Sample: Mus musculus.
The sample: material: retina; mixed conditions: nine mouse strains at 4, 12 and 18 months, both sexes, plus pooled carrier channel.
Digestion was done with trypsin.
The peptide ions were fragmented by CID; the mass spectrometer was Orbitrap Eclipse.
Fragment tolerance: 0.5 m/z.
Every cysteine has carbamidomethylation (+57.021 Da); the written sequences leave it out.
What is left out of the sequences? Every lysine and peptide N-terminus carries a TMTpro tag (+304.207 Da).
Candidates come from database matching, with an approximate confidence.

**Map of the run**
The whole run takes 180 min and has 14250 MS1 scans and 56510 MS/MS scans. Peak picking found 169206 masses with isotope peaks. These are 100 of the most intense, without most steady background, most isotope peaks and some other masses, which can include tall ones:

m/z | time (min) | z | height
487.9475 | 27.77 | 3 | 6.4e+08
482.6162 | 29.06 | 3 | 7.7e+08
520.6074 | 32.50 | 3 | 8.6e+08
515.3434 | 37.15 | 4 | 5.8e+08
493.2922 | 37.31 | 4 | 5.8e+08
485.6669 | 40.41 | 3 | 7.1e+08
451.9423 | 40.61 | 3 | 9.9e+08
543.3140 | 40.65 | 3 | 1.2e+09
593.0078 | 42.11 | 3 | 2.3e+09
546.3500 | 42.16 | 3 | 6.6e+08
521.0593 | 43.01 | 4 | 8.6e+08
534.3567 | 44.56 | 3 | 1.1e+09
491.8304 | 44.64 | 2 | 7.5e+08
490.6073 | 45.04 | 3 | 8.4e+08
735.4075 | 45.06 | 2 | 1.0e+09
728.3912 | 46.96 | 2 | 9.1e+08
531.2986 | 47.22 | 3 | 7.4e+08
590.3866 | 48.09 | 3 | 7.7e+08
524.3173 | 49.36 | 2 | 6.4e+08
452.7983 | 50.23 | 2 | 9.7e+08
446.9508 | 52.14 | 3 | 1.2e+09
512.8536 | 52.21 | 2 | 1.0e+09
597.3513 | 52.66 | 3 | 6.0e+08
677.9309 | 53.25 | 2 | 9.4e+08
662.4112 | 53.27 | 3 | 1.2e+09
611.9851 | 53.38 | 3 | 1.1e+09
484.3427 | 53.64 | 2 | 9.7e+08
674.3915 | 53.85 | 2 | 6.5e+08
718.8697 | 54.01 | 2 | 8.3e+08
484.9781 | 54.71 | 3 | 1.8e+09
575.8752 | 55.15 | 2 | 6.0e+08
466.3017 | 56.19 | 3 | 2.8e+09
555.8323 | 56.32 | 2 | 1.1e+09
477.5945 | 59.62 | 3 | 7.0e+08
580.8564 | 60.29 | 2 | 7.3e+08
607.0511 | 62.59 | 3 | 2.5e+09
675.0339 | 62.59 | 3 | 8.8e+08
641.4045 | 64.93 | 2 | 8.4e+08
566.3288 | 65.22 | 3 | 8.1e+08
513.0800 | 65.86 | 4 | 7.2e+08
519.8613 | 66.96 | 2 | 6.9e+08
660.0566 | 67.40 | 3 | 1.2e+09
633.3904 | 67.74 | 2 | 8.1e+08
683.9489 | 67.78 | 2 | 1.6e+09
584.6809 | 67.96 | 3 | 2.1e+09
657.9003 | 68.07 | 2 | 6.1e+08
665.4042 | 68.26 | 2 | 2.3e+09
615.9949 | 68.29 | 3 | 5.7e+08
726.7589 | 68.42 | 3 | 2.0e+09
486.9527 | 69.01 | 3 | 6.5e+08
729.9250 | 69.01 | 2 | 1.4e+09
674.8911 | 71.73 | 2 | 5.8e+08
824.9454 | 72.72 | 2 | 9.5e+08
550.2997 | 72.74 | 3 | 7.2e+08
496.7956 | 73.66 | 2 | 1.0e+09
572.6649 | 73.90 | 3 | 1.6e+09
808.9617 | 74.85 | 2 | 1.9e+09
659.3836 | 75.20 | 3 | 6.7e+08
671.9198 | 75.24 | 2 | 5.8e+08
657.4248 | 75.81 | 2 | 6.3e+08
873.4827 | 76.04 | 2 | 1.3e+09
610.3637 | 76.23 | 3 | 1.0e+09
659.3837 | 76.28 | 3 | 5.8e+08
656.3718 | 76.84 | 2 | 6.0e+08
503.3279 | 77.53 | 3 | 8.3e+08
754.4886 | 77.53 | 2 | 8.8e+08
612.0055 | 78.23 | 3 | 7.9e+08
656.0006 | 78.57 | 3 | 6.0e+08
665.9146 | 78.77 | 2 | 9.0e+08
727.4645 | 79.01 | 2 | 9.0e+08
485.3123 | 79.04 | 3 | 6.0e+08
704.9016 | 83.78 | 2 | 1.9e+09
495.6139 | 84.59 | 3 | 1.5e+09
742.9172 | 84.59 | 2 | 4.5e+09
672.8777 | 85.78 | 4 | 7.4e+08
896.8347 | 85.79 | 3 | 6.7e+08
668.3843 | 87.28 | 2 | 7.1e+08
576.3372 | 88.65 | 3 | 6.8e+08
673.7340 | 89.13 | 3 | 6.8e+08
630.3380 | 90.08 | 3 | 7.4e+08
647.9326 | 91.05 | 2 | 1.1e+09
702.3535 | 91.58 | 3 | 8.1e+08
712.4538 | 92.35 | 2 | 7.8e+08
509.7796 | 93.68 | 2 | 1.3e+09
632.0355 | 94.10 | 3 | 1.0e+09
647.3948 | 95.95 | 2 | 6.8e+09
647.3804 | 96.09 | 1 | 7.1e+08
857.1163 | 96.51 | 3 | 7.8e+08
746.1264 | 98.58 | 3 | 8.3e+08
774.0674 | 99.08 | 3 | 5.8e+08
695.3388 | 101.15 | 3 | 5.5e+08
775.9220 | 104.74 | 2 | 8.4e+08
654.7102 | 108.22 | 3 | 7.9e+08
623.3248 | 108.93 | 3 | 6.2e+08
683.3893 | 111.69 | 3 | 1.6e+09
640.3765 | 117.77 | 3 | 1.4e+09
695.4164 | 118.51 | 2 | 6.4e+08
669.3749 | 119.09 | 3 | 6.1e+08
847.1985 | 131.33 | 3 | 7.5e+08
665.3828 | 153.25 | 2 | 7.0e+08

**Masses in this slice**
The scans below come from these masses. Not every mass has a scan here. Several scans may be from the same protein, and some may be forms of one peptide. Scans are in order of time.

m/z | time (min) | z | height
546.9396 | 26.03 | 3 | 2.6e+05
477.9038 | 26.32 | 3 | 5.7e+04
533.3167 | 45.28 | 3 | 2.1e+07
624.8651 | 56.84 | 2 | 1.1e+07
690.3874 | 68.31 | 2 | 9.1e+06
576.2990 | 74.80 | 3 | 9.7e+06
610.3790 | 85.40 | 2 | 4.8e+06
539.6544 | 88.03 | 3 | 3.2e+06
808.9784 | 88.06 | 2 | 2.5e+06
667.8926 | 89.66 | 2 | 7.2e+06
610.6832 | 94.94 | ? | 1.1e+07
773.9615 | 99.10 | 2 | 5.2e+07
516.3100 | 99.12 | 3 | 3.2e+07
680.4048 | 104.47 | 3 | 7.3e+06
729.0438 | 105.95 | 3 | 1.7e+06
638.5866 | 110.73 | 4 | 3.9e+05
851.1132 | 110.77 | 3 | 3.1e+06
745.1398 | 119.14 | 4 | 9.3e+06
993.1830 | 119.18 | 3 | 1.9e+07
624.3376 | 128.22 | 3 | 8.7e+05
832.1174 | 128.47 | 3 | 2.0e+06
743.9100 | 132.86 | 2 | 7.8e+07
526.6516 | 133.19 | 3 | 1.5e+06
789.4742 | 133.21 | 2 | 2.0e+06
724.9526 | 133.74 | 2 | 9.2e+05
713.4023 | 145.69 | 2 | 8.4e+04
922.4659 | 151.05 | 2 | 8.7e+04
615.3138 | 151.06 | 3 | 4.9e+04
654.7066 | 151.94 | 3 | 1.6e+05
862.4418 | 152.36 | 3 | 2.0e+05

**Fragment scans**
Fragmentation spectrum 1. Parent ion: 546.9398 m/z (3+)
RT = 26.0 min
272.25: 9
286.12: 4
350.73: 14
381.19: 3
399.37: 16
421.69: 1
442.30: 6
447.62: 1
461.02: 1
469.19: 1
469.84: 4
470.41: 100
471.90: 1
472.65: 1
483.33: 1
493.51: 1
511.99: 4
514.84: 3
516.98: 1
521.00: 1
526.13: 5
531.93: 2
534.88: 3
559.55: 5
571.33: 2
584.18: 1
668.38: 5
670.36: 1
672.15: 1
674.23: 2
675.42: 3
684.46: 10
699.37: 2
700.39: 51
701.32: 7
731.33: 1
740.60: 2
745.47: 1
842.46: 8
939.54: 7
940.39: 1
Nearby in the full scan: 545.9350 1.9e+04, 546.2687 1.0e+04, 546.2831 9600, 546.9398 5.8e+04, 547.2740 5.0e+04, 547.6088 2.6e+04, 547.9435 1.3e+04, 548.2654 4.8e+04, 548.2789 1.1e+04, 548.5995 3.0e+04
Shortlist:
1) HEEPPADSAEPR, probability 99%
Source protein: Tubby-related protein 1 (Tulp1, Q9Z273)
Explained peaks: 272.25 (y2), 842.46 (y8), 939.54 (y9), 470.41 (y9++), 534.88 (y10++), 442.30 (b1), 286.12 (b2++), 700.39 (b3), 350.73 (b3++), 399.37 (b4++), 684.46 (b10++), 675.42 (b10-H2O++), 701.32 (b3 isotope), 940.39 (y9 isotope)

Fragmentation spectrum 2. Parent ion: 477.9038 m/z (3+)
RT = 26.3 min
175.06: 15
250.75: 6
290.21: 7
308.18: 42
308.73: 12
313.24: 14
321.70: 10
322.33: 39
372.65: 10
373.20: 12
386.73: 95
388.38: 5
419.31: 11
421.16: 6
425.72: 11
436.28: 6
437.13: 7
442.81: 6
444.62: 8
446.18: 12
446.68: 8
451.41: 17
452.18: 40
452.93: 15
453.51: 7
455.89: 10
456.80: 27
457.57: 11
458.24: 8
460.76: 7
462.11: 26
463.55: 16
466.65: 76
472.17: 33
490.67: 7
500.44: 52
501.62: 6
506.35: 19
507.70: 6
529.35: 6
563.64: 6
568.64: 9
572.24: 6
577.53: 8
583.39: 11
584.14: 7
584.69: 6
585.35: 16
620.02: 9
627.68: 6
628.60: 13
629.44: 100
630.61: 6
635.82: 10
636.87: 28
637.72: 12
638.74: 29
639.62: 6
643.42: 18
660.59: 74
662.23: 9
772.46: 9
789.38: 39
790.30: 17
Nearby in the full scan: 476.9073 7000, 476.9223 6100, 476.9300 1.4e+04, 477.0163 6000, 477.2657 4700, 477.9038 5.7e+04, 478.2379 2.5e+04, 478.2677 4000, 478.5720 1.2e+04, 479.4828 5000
Shortlist:
1) NSHECPLDR, probability 99%
Source protein: Protein GPR108 (Gpr108, Q91WD0)
Explained peaks: 175.06 (y1), 290.21 (y2), 500.44 (y4), 250.75 (y4++), 660.59 (y5), 789.38 (y6), 419.31 (b1), 506.35 (b2), 643.42 (b3), 322.33 (b3++), 772.46 (b4), 386.73 (b4++), 466.65 (b5++), 629.44 (b8++), 472.17 (parent-H2O+++), 501.62 (y4 isotope), 790.30 (y6 isotope)

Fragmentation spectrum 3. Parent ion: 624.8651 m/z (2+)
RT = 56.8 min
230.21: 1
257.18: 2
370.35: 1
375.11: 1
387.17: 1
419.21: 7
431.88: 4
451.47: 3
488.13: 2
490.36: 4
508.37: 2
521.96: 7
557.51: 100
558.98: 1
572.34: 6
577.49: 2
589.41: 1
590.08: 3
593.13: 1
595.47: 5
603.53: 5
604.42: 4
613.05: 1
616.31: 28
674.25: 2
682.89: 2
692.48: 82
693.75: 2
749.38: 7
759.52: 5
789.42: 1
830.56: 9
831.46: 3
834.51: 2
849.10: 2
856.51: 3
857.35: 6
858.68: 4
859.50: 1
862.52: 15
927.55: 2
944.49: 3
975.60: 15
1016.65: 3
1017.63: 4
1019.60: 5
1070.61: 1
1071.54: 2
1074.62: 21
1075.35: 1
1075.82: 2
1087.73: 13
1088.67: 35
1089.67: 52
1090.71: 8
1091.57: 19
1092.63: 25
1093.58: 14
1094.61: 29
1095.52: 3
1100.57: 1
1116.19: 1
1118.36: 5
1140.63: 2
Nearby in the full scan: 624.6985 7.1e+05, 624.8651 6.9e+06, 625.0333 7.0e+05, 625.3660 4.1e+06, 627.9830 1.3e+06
Shortlist:
1) NASDGLLVR, probability 99%
Source protein: Tubby-related protein 1 (Tulp1, Q9Z273)
Explained peaks: 557.51 (y5), 759.52 (y7), 830.56 (y8), 419.21 (b1), 490.36 (b2), 577.49 (b3), 692.48 (b4), 749.38 (b5), 862.52 (b6), 975.60 (b7), 1074.62 (b8), 831.46 (y8 isotope)

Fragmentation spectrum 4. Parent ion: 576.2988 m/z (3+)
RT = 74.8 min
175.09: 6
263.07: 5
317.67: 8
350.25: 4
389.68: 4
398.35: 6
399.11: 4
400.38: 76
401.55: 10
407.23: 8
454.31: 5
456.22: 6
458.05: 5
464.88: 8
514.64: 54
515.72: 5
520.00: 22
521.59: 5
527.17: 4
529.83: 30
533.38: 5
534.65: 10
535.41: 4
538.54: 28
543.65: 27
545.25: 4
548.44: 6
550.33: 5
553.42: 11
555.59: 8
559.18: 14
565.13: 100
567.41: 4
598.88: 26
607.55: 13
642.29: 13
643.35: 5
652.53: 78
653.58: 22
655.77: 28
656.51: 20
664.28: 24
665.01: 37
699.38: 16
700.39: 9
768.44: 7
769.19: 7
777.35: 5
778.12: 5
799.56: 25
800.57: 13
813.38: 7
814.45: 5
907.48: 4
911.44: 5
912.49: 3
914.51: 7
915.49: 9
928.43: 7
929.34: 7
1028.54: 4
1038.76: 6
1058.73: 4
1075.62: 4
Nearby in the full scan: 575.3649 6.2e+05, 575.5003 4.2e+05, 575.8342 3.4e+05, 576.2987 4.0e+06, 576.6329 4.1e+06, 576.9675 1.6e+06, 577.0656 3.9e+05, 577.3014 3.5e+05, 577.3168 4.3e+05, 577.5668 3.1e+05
Shortlist:
1) FTVFDNGQNPQR, probability 99%
Source protein: Tubby-related protein 1 (Tulp1, Q9Z273)
Explained peaks: 400.38 (y3), 642.29 (y5), 699.38 (y6), 350.25 (y6++), 813.38 (y7), 407.23 (y7++), 928.43 (y8), 464.88 (y8++), 1075.62 (y9), 538.54 (y9++), 553.42 (b2), 652.53 (b3), 799.56 (b4), 914.51 (b5), 1028.54 (b6), 514.64 (b6++), 543.65 (b7++), 607.55 (b8++), 664.28 (b9++), 911.44 (y8-NH3), 534.65 (b7-H2O++), 401.55 (y3 isotope), 643.35 (y5 isotope), 653.58 (b3 isotope), 800.57 (b4 isotope), 912.49 (y8-NH3 isotope)

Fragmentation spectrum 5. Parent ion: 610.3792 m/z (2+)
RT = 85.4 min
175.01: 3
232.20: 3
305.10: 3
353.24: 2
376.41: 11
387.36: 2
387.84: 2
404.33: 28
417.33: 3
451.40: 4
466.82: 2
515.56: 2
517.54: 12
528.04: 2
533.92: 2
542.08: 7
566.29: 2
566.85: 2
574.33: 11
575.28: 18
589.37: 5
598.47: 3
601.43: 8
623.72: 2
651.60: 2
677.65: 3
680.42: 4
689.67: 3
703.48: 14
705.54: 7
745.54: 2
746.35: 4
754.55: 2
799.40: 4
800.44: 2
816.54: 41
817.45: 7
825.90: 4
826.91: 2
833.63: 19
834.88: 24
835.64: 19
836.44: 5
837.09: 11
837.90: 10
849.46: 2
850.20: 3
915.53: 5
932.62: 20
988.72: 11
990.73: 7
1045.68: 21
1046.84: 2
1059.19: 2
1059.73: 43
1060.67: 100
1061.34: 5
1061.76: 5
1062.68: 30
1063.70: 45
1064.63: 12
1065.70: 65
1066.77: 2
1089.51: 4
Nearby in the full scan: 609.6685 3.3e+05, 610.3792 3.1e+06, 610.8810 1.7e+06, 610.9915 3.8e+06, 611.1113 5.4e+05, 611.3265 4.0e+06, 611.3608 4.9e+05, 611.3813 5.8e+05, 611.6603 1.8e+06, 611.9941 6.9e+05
Shortlist:
1) VLGMQVLR, probability 99%
Source protein: Glyoxalase domain-containing protein 4 (Glod4, Q9CPV4)
Explained peaks: 387.36 (y3), 703.48 (y6), 816.54 (y7), 404.33 (b1), 517.54 (b2), 574.33 (b3), 705.54 (b4), 833.63 (b5), 932.62 (b6), 1045.68 (b7), 915.53 (b6-NH3), 376.41 (a1), 601.43 (parent-H2O++), 817.45 (y7 isotope), 1046.84 (b7 isotope)

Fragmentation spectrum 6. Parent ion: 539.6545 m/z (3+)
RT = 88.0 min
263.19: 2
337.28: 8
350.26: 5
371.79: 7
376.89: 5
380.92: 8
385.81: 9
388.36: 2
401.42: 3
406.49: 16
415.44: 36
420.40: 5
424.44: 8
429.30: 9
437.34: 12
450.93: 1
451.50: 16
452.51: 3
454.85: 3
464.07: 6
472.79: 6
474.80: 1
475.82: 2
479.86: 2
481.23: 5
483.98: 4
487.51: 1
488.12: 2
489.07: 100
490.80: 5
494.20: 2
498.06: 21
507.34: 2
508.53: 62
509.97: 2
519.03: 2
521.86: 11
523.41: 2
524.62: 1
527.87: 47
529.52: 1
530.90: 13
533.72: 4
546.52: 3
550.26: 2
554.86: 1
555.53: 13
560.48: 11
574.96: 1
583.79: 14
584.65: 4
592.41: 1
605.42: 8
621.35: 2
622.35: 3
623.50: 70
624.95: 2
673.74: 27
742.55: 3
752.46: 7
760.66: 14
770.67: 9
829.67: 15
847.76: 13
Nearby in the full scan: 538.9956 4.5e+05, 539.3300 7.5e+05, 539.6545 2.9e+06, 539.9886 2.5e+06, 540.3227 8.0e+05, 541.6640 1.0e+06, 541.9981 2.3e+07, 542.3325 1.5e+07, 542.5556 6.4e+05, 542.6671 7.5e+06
Shortlist:
1) AIALSSFDGK, probability 99%
Source protein: Tubby-related protein 1 (Tulp1, Q9Z273)
Explained peaks: 451.50 (y1), 508.53 (y2), 623.50 (y3), 770.67 (y4), 385.81 (y4++), 429.30 (y5++), 560.48 (b3), 673.74 (b4), 760.66 (b5), 380.92 (b5++), 847.76 (b6), 424.44 (b6++), 498.06 (b7++), 555.53 (b8++), 829.67 (b6-H2O), 415.44 (b6-H2O++), 489.07 (b7-H2O++), 452.51 (y1 isotope)

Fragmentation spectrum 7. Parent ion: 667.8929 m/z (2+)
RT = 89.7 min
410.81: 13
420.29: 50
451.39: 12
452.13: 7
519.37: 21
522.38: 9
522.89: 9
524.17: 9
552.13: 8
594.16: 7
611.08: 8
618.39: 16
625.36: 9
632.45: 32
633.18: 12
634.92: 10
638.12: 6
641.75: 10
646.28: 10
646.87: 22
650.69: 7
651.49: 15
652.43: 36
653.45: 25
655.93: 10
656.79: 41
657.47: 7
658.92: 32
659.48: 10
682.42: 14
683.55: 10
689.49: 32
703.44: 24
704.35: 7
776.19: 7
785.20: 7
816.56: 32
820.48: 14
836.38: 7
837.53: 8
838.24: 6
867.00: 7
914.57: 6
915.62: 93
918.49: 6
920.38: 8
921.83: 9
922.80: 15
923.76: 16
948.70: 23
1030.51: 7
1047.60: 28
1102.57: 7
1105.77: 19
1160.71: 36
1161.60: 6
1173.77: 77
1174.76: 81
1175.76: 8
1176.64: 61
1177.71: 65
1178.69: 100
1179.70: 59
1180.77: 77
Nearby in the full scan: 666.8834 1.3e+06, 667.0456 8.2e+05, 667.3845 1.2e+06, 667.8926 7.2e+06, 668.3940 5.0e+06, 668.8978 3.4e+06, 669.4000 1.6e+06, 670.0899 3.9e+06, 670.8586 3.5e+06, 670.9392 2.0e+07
Against scan 5, the neutral mass is about 115.03 Da heavier. Recurring here: that scan's y6 and y7. Moved by the same mass: that scan's b1 to 519.37 (b2 here), b2 to 632.45 (b3 here), b3 to 689.49 (b4 here), b4 to 820.48 (b5 here), b5 to 948.70 (b6 here).
Shortlist:
1) DVLGMQVLR, probability 99%
Source protein: Glyoxalase domain-containing protein 4 (Glod4, Q9CPV4)
Explained peaks: 646.28 (y5), 703.44 (y6), 816.56 (y7), 915.62 (y8), 420.29 (b1), 519.37 (b2), 632.45 (b3), 689.49 (b4), 820.48 (b5), 948.70 (b6), 1047.60 (b7), 1160.71 (b8), 1030.51 (b7-NH3), 658.92 (parent-H2O++), 704.35 (y6 isotope), 1161.60 (b8 isotope)

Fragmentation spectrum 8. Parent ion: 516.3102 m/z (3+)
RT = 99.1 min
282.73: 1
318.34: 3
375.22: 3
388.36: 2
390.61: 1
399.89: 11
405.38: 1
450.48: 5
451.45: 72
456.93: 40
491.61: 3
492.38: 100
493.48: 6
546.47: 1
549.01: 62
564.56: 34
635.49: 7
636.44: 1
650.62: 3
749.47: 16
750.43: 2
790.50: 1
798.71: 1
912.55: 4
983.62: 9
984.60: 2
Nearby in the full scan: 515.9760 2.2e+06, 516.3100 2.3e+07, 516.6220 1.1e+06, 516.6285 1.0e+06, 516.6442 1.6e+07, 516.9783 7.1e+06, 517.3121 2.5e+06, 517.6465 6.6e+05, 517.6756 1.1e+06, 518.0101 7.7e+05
Shortlist:
1) MDVVYALK, probability 99%
Source protein: Histone H4 (H4c1, P62806)
Explained peaks: 451.45 (y1), 564.56 (y2), 635.49 (y3), 318.34 (y3++), 798.71 (y4), 399.89 (y4++), 650.62 (b3), 749.47 (b4), 375.22 (b4++), 912.55 (b5), 456.93 (b5++), 983.62 (b6), 492.38 (b6++), 549.01 (b7++), 636.44 (y3 isotope), 750.43 (b4 isotope), 984.60 (b6 isotope)

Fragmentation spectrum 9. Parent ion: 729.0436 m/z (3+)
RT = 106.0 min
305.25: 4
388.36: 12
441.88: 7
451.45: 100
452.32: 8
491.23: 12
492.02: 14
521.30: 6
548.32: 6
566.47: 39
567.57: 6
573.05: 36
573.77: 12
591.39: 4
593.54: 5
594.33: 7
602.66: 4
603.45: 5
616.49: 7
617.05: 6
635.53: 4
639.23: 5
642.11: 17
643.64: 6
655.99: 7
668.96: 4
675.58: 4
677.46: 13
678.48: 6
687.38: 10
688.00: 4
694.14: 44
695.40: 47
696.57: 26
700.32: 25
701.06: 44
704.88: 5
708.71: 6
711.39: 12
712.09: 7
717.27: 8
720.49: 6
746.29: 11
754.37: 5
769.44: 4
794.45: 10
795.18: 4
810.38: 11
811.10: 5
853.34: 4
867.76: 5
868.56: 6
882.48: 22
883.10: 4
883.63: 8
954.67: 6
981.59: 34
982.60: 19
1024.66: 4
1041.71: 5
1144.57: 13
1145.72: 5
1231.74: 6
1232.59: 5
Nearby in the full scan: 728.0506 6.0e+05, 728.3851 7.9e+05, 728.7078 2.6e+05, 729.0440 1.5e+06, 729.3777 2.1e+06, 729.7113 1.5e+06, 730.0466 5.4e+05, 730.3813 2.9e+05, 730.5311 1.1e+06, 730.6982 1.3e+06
Shortlist:
1) MEFGIVYSCVEDK, probability 99%
Source protein: Inositol monophosphatase 1 (Impa1, O55023)
Explained peaks: 451.45 (y1), 566.47 (y2), 695.40 (y3), 794.45 (y4), 521.30 (y6++), 811.10 (y11++), 769.44 (b4), 882.48 (b5), 981.59 (b6), 491.23 (b6++), 1144.57 (b7), 573.05 (b7++), 1231.74 (b8), 616.49 (b8++), 746.29 (b10++), 810.38 (b11++), 677.46 (y3-H2O), 687.38 (b9-H2O++), 700.32 (y9-NH3++ or y9-H2O++), 452.32 (y1 isotope), 567.57 (y2 isotope), 678.48 (y3-H2O isotope), 982.60 (b6 isotope), 1145.72 (b7 isotope), 1232.59 (b8 isotope)

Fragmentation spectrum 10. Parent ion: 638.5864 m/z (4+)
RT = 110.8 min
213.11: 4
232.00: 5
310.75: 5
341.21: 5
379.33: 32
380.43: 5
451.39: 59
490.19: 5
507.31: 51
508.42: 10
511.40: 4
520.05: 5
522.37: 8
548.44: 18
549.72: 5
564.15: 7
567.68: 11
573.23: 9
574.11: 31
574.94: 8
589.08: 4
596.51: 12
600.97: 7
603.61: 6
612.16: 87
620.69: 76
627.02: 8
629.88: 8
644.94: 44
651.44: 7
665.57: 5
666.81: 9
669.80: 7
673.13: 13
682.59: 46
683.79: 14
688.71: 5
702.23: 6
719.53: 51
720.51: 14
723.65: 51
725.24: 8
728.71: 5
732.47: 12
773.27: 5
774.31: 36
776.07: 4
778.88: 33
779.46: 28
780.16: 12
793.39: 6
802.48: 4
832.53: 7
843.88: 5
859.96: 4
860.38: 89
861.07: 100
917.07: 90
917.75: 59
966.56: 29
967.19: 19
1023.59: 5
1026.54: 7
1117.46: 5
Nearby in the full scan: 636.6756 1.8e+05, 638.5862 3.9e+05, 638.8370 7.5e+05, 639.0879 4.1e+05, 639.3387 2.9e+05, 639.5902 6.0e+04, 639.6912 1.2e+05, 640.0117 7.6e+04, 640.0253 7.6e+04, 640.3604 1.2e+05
Shortlist:
1) NFQIVHADDPDYIVLQFGR, probability 99%
Source protein: Tubby-related protein 1 (Tulp1, Q9Z273)
Explained peaks: 379.33 (y3), 507.31 (y4), 310.75 (y5++), 719.53 (y6), 832.53 (y7), 522.37 (b6++), 673.13 (b9++), 778.88 (b11++), 860.38 (b12++), 917.07 (b13++), 966.56 (b14++), 548.44 (b2-H2O), 380.43 (y3 isotope), 508.42 (y4 isotope), 720.51 (y6 isotope)

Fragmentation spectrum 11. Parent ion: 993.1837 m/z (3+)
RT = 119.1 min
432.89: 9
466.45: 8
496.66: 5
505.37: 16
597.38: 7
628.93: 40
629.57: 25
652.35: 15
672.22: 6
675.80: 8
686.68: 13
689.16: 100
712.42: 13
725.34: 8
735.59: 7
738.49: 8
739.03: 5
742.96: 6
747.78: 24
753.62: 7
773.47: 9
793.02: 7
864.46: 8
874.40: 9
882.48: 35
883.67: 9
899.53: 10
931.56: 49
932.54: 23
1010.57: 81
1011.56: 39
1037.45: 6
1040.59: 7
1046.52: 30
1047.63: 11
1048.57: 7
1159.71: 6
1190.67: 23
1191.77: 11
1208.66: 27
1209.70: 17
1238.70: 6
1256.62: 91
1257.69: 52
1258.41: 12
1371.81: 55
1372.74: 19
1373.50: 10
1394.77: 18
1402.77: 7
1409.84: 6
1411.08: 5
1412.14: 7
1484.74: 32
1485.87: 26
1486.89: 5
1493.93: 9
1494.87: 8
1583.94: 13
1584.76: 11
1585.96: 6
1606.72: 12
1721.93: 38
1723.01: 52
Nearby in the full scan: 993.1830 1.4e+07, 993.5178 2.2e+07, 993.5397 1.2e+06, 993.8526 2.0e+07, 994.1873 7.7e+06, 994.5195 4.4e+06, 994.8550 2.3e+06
Shortlist:
1) TVFTEQPTWVIDPIDGTTNFVHR, probability 99%
Source protein: a variant or close relative of Inositol monophosphatase 1 (Impa1, O55023)
Explained peaks: 773.47 (y6), 874.40 (y7), 931.56 (y8), 466.45 (y8++), 1046.52 (y9), 1159.71 (y10), 1256.62 (y11), 628.93 (y11++), 1371.81 (y12), 686.68 (y12++), 1484.74 (y13), 742.96 (y13++), 1583.94 (y14), 505.37 (b2), 652.35 (b3), 753.62 (b4), 882.48 (b5), 1010.57 (b6), 1208.66 (b8), 1394.77 (b9), 1493.93 (b10), 1721.93 (b12), 1238.70 (y11-H2O), 735.59 (b4-H2O), 864.46 (b5-H2O), 1190.67 (b8-H2O), 883.67 (b5 isotope), 932.54 (y8 isotope), 1011.56 (b6 isotope), 1047.63 (y9 isotope), 1191.77 (b8-H2O isotope), 1209.70 (b8 isotope), 1257.69 (y11 isotope), 1372.74 (y12 isotope), 1485.87 (y13 isotope), 1494.87 (b10 isotope), 1584.76 (y14 isotope)

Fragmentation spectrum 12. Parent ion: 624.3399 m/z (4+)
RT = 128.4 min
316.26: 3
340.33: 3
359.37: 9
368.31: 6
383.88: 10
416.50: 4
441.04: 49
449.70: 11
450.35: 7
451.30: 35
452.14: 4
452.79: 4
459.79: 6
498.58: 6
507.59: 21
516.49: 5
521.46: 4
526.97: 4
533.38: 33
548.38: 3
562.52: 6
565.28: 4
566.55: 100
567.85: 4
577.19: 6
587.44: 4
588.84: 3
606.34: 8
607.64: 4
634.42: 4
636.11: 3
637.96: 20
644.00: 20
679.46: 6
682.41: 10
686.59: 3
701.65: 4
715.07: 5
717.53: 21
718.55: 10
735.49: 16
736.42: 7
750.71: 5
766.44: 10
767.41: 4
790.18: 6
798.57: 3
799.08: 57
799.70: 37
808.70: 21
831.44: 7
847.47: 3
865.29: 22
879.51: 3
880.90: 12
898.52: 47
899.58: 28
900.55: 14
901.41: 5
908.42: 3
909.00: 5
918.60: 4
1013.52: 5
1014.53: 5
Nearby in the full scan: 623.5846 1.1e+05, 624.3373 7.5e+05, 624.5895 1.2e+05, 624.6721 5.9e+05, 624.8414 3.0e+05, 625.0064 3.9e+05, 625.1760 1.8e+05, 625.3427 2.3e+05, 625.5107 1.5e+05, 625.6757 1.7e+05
Shortlist:
1) TDITYPAGFMDVISIDK, probability 99%
Source protein: Small ribosomal subunit protein eS4 (Rps4x, P62702)
Explained peaks: 451.30 (y1), 566.55 (y2), 679.46 (y3), 766.44 (y4), 383.88 (y4++), 879.51 (y5), 686.59 (y9++), 715.07 (y10++), 799.08 (y12++), 880.90 (y13++), 521.46 (b2), 634.42 (b3), 735.49 (b4), 898.52 (b5), 808.70 (b12++), 865.29 (b13++), 548.38 (y2-H2O), 717.53 (b4-H2O), 452.14 (y1 isotope), 718.55 (b4-H2O isotope), 736.42 (b4 isotope), 767.41 (y4 isotope), 899.58 (b5 isotope)

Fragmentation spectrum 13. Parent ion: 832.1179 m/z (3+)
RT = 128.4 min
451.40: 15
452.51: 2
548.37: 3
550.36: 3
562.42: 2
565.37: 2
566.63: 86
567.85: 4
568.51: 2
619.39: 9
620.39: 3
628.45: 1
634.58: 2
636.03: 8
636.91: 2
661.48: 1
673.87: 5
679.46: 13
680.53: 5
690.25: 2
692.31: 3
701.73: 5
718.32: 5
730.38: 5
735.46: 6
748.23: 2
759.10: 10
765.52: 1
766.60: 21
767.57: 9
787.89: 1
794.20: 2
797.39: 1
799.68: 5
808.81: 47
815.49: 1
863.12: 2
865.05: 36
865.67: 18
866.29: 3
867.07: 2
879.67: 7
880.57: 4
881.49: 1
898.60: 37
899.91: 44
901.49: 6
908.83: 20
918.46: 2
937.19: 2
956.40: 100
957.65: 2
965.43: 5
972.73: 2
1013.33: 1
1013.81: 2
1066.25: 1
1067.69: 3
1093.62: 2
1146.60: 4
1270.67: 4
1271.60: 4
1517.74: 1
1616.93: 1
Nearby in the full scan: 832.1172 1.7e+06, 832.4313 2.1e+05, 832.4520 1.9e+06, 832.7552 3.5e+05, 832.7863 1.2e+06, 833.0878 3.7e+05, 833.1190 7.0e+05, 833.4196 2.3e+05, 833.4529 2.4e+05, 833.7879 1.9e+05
Same neutral mass as scan 12, at another charge and at about the same time. Recurring here: scan 12's b5, b12++, b13++, y1, y2, y3, y4 and y5.
Shortlist:
1) TDITYPAGFMDVISIDK, probability 99%
Source protein: Small ribosomal subunit protein eS4 (Rps4x, P62702)
Explained peaks: 451.40 (y1), 566.63 (y2), 679.46 (y3), 766.60 (y4), 879.67 (y5), 1093.62 (y7), 634.58 (b3), 735.46 (b4), 898.60 (b5), 1270.67 (b9), 636.03 (b9++), 701.73 (b10++), 759.10 (b11++), 808.81 (b12++), 865.05 (b13++), 908.83 (b14++), 548.37 (y2-H2O), 899.91 (b14-H2O++), 956.40 (b15-H2O++), 452.51 (y1 isotope), 680.53 (y3 isotope), 767.57 (y4 isotope)

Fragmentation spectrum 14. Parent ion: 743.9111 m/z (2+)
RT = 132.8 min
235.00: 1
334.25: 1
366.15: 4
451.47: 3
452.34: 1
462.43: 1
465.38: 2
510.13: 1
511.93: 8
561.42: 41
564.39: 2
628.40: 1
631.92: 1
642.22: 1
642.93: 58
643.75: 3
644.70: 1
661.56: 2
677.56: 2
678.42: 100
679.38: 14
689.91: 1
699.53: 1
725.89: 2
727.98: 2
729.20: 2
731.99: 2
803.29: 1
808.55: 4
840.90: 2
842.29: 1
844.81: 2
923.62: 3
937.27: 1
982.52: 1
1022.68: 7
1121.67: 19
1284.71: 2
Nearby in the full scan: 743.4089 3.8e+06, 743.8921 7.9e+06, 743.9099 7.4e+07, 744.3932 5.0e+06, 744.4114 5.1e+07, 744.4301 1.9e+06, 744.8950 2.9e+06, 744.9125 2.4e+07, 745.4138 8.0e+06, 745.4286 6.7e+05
Shortlist:
1) TVTAMDVVYAL, probability 99%
Source protein: Histone H4 (H4c1, P62806)
Explained peaks: 366.15 (y3), 465.38 (y4), 808.55 (b5), 923.62 (b6), 1022.68 (b7), 1121.67 (b8), 1284.71 (b9)

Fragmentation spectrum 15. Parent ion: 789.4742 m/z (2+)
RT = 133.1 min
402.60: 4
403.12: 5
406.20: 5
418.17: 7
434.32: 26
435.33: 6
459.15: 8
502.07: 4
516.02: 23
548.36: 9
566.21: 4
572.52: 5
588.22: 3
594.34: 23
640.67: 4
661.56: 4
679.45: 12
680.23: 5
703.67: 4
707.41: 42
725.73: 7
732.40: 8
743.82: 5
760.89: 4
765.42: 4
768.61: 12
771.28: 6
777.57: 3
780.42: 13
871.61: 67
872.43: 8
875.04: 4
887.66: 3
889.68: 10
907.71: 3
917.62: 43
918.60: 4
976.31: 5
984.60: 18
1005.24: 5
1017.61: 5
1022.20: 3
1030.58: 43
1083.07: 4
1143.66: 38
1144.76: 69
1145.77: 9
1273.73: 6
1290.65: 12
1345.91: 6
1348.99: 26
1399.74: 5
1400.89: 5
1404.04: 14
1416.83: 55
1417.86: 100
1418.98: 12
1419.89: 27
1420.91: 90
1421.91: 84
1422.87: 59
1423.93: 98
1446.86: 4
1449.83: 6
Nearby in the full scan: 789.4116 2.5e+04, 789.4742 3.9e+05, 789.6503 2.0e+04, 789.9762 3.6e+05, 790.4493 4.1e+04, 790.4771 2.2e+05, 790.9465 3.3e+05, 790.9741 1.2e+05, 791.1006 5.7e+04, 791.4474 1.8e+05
Shortlist:
1) ECLPLIIFLR, probability 99%
Source protein: Small ribosomal subunit protein eS4 (Rps4x, P62702)
Explained peaks: 435.33 (y3), 548.36 (y4), 661.56 (y5), 871.61 (y7), 984.60 (y8), 1144.76 (y9), 434.32 (b1), 594.34 (b2), 707.41 (b3), 917.62 (b5), 1030.58 (b6), 1143.66 (b7), 1290.65 (b8), 1404.04 (b9), 1273.73 (b8-NH3), 406.20 (a1), 679.45 (a3), 780.42 (parent-H2O++), 872.43 (y7 isotope), 918.60 (b5 isotope), 1145.77 (y9 isotope)

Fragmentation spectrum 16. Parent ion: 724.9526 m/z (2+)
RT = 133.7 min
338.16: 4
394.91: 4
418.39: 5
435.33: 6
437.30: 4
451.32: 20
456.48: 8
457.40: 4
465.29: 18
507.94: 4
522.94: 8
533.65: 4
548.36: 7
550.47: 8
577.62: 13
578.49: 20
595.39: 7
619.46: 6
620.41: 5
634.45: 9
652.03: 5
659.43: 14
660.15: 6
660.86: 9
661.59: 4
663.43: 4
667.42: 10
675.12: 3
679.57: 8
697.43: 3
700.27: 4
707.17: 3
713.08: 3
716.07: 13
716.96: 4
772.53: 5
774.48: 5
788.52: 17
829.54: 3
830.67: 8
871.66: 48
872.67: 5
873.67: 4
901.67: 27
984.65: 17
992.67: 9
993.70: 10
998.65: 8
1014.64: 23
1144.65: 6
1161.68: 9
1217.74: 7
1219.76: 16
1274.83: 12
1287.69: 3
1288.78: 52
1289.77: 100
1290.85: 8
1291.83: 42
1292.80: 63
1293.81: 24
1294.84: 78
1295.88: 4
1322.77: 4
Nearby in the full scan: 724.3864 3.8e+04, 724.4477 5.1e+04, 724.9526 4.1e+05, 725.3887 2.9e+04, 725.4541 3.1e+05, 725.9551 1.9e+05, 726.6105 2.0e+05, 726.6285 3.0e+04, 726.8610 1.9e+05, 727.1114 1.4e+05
Against scan 15, the neutral mass is about 129.04 Da lighter. Shared peaks include scan 15's y3, y4, y5, y7 and y8. Shifted by that mass: that scan's b2 to 465.29 (b1 here), b3 to 578.49 (b2 here), b5 to 788.52 (b4 here), b6 to 901.67 (b5 here), b7 to 1014.64 (b6 here).
Shortlist:
1) CLPLIIFLR, probability 99%
Source protein: Small ribosomal subunit protein eS4 (Rps4x, P62702)
Explained peaks: 435.33 (y3), 548.36 (y4), 661.59 (y5), 774.48 (y6), 871.66 (y7), 984.65 (y8), 465.29 (b1), 578.49 (b2), 788.52 (b4), 901.67 (b5), 1014.64 (b6), 1161.68 (b7), 1274.83 (b8), 437.30 (a1), 550.47 (a2), 716.07 (parent-H2O++), 872.67 (y7 isotope)

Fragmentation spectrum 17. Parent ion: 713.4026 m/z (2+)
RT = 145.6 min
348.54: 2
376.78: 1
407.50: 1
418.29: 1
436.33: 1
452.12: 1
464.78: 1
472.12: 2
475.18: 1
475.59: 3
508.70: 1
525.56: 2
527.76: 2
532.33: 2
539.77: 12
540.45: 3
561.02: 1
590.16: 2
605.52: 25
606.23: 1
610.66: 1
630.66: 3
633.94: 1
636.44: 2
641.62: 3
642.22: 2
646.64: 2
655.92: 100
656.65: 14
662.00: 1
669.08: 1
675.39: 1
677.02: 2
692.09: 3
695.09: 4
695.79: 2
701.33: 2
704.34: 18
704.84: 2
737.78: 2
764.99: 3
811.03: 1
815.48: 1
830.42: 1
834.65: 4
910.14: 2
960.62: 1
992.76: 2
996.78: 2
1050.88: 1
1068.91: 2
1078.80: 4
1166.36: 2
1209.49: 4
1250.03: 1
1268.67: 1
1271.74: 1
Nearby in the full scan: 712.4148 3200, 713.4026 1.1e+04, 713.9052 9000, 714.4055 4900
Shortlist:
1) AFITVLEMTP, probability 85%
Source protein: Gephyrin (Gphn, Q8BUV3)
Explained peaks: 590.16 (y5), 636.44 (b3), 1078.80 (b7), 1209.49 (b8), 704.34 (parent-H2O++)

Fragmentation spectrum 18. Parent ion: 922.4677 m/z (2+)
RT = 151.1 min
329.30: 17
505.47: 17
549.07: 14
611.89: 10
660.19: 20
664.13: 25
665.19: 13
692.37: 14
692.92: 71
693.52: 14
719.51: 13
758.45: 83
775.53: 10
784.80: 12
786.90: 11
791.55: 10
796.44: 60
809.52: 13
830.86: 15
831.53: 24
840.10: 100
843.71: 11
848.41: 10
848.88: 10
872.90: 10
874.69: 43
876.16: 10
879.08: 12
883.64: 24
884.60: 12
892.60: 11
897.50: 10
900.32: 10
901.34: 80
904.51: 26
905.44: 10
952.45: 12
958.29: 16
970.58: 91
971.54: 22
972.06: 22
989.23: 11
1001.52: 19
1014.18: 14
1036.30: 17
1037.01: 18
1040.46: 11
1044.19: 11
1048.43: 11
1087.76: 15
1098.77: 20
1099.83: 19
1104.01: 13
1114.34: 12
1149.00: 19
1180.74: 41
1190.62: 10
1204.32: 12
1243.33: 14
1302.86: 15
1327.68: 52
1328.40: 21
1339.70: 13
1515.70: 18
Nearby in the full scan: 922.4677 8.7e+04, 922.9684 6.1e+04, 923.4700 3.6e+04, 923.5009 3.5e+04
Shortlist:
1) SIYQSSPLFGMYF, probability 99%
Source protein: Mitochondrial amidoxime reducing component 2 (Mtarc2, Q922Q1)
Explained peaks: 329.30 (y2), 664.13 (y5), 874.69 (y7), 1048.43 (y9), 1339.70 (y11), 505.47 (b2), 796.44 (b4), 883.64 (b5), 970.58 (b6), 1180.74 (b8), 1327.68 (b9), 1515.70 (b11), 952.45 (b6-H2O), 665.19 (y5 isotope), 884.60 (b5 isotope), 971.54 (b6 isotope)

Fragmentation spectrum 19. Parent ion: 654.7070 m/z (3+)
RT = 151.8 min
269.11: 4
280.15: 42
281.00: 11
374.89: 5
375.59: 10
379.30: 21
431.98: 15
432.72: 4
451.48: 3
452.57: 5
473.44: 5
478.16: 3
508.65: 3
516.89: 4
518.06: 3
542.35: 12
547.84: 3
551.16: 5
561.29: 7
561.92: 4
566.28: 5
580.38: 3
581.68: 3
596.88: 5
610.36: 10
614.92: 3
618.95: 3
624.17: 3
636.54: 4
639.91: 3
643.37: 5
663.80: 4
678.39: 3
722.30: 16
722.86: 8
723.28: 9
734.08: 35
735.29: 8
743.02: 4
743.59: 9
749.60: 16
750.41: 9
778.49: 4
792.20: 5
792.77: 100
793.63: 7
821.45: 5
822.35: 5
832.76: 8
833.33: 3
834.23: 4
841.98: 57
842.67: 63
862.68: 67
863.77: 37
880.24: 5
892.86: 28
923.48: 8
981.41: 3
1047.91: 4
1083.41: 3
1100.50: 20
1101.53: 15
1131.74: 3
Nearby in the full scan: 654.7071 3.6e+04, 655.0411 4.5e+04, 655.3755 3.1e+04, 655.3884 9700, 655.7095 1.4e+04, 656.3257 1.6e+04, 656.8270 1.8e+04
Shortlist:
1) IIFALPGNPVSAVVTC, probability 99%
Source protein: Gephyrin (Gphn, Q8BUV3)
Explained peaks: 280.15 (y2), 379.30 (y3), 636.54 (y6), 1100.50 (y11), 749.60 (b4), 375.59 (b4++), 862.68 (b5), 431.98 (b5++), 743.02 (b12++), 792.77 (b13++), 841.98 (b14++), 892.86 (b15++), 734.08 (b12-H2O++), 750.41 (b4 isotope), 863.77 (b5 isotope), 1101.53 (y11 isotope)

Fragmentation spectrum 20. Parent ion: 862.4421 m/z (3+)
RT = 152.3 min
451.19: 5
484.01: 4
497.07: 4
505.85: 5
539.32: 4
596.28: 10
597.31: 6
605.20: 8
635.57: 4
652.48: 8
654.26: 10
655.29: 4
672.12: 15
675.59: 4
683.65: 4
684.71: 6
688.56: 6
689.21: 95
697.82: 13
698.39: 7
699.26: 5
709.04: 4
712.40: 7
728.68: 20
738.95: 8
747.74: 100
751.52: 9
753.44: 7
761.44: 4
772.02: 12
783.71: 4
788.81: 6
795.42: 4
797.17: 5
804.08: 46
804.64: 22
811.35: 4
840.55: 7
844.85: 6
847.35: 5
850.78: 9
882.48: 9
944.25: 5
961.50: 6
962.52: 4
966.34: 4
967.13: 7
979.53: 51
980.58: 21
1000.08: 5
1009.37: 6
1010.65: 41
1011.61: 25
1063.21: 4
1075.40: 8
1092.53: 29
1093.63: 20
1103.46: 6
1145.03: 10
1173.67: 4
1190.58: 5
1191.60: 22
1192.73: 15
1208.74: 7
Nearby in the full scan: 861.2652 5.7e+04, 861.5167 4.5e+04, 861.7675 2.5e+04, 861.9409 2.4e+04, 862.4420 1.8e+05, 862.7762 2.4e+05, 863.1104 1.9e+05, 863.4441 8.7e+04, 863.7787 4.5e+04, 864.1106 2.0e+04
Relative to scan 11, the neutral mass is about 392.22 Da lighter. Shared peaks include that scan's b3, b4, b5, b6 and b8. Shifted by that mass: scan 11's y8 to 539.32 (y5 here), y9 to 654.26 (y6 here), y12 to 979.53 (y9 here), y13 to 1092.53 (y10 here), y14 to 1191.60 (y11 here).
Shortlist:
1) TVFTEQPTWVIDPIDGTTNF, probability 99%
Source protein: a variant or close relative of Inositol monophosphatase 1 (Impa1, O55023)
Explained peaks: 539.32 (y5), 654.26 (y6), 979.53 (y9), 1092.53 (y10), 1191.60 (y11), 652.48 (b3), 753.44 (b4), 882.48 (b5), 1010.65 (b6), 1208.74 (b8), 747.74 (b10++), 804.08 (b11++), 847.35 (y8-NH3), 961.50 (y9-H2O), 655.29 (y6 isotope), 962.52 (y9-H2O isotope), 980.58 (y9 isotope), 1011.61 (b6 isotope), 1093.63 (y10 isotope), 1192.73 (y11 isotope)

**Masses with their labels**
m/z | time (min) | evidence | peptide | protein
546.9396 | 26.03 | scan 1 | HEEPPADSAEPR | Tulp1
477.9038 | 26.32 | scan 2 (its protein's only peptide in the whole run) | NSHECPLDR | Gpr108 (rests on one peptide)
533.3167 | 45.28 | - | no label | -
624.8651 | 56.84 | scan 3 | NASDGLLVR | Tulp1
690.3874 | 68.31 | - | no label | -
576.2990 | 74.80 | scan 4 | FTVFDNGQNPQR | Tulp1
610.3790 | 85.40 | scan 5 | VLGMQVLR | Glod4
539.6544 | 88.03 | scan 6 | AIALSSFDGK | Tulp1
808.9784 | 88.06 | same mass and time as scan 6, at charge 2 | AIALSSFDGK | Tulp1
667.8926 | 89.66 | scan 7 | DVLGMQVLR | Glod4
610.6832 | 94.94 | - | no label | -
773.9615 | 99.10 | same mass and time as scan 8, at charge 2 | MDVVYALK | H4c1
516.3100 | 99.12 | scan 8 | MDVVYALK | H4c1
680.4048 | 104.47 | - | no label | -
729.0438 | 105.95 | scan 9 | MEFGIVYSCVEDK | Impa1
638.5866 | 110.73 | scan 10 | NFQIVHADDPDYIVLQFGR | Tulp1
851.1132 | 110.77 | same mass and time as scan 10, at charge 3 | NFQIVHADDPDYIVLQFGR | Tulp1
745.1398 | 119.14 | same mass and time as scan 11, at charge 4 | TVFTEQPTWVIDPIDGTTNFVHR | a variant or close relative of Impa1
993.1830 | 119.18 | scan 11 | TVFTEQPTWVIDPIDGTTNFVHR | a variant or close relative of Impa1
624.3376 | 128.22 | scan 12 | TDITYPAGFMDVISIDK | Rps4x
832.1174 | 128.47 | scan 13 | TDITYPAGFMDVISIDK | Rps4x
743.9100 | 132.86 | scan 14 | TVTAMDVVYAL | H4c1
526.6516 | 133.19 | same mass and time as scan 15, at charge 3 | ECLPLIIFLR | Rps4x
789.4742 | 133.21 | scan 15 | ECLPLIIFLR | Rps4x
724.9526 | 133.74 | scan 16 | CLPLIIFLR | Rps4x
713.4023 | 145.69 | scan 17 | AFITVLEMTP | Gphn
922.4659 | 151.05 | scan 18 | SIYQSSPLFGMYF | Mtarc2
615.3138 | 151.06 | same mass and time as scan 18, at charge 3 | SIYQSSPLFGMYF | Mtarc2
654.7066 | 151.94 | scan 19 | IIFALPGNPVSAVVTC | Gphn
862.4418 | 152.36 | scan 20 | TVFTEQPTWVIDPIDGTTNF | a variant or close relative of Impa1

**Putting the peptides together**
- Scans 1, 3, 4, 6 and 10: 5 peptides of Tubby-related protein 1 (Tulp1, Q9Z273). These scans cover residues 66-77, 380-391, 442-450, 491-509 and 530-539 of its 543 residues.
- Scans 5 and 7: 2 peptides of Glyoxalase domain-containing protein 4 (Glod4, Q9CPV4). These scans cover residues 25-33 of its 298 residues.
- Scans 8 and 14: 2 peptides of Histone H4 (H4c1, P62806). These scans cover residues 81-92 of its 103 residues.
- Scans 9, 11 and 20: 3 peptides of Inositol monophosphatase 1 (Impa1, O55023) or of its close relatives.
- Scans 12, 13, 15 and 16: 3 peptides of Small ribosomal subunit protein eS4 (Rps4x, P62702). These scans cover residues 40-49 and 78-94 of its 263 residues.
- Scans 17 and 19: 2 peptides of Gephyrin (Gphn, Q8BUV3). These scans cover residues 362-371 and 653-668 of its 769 residues.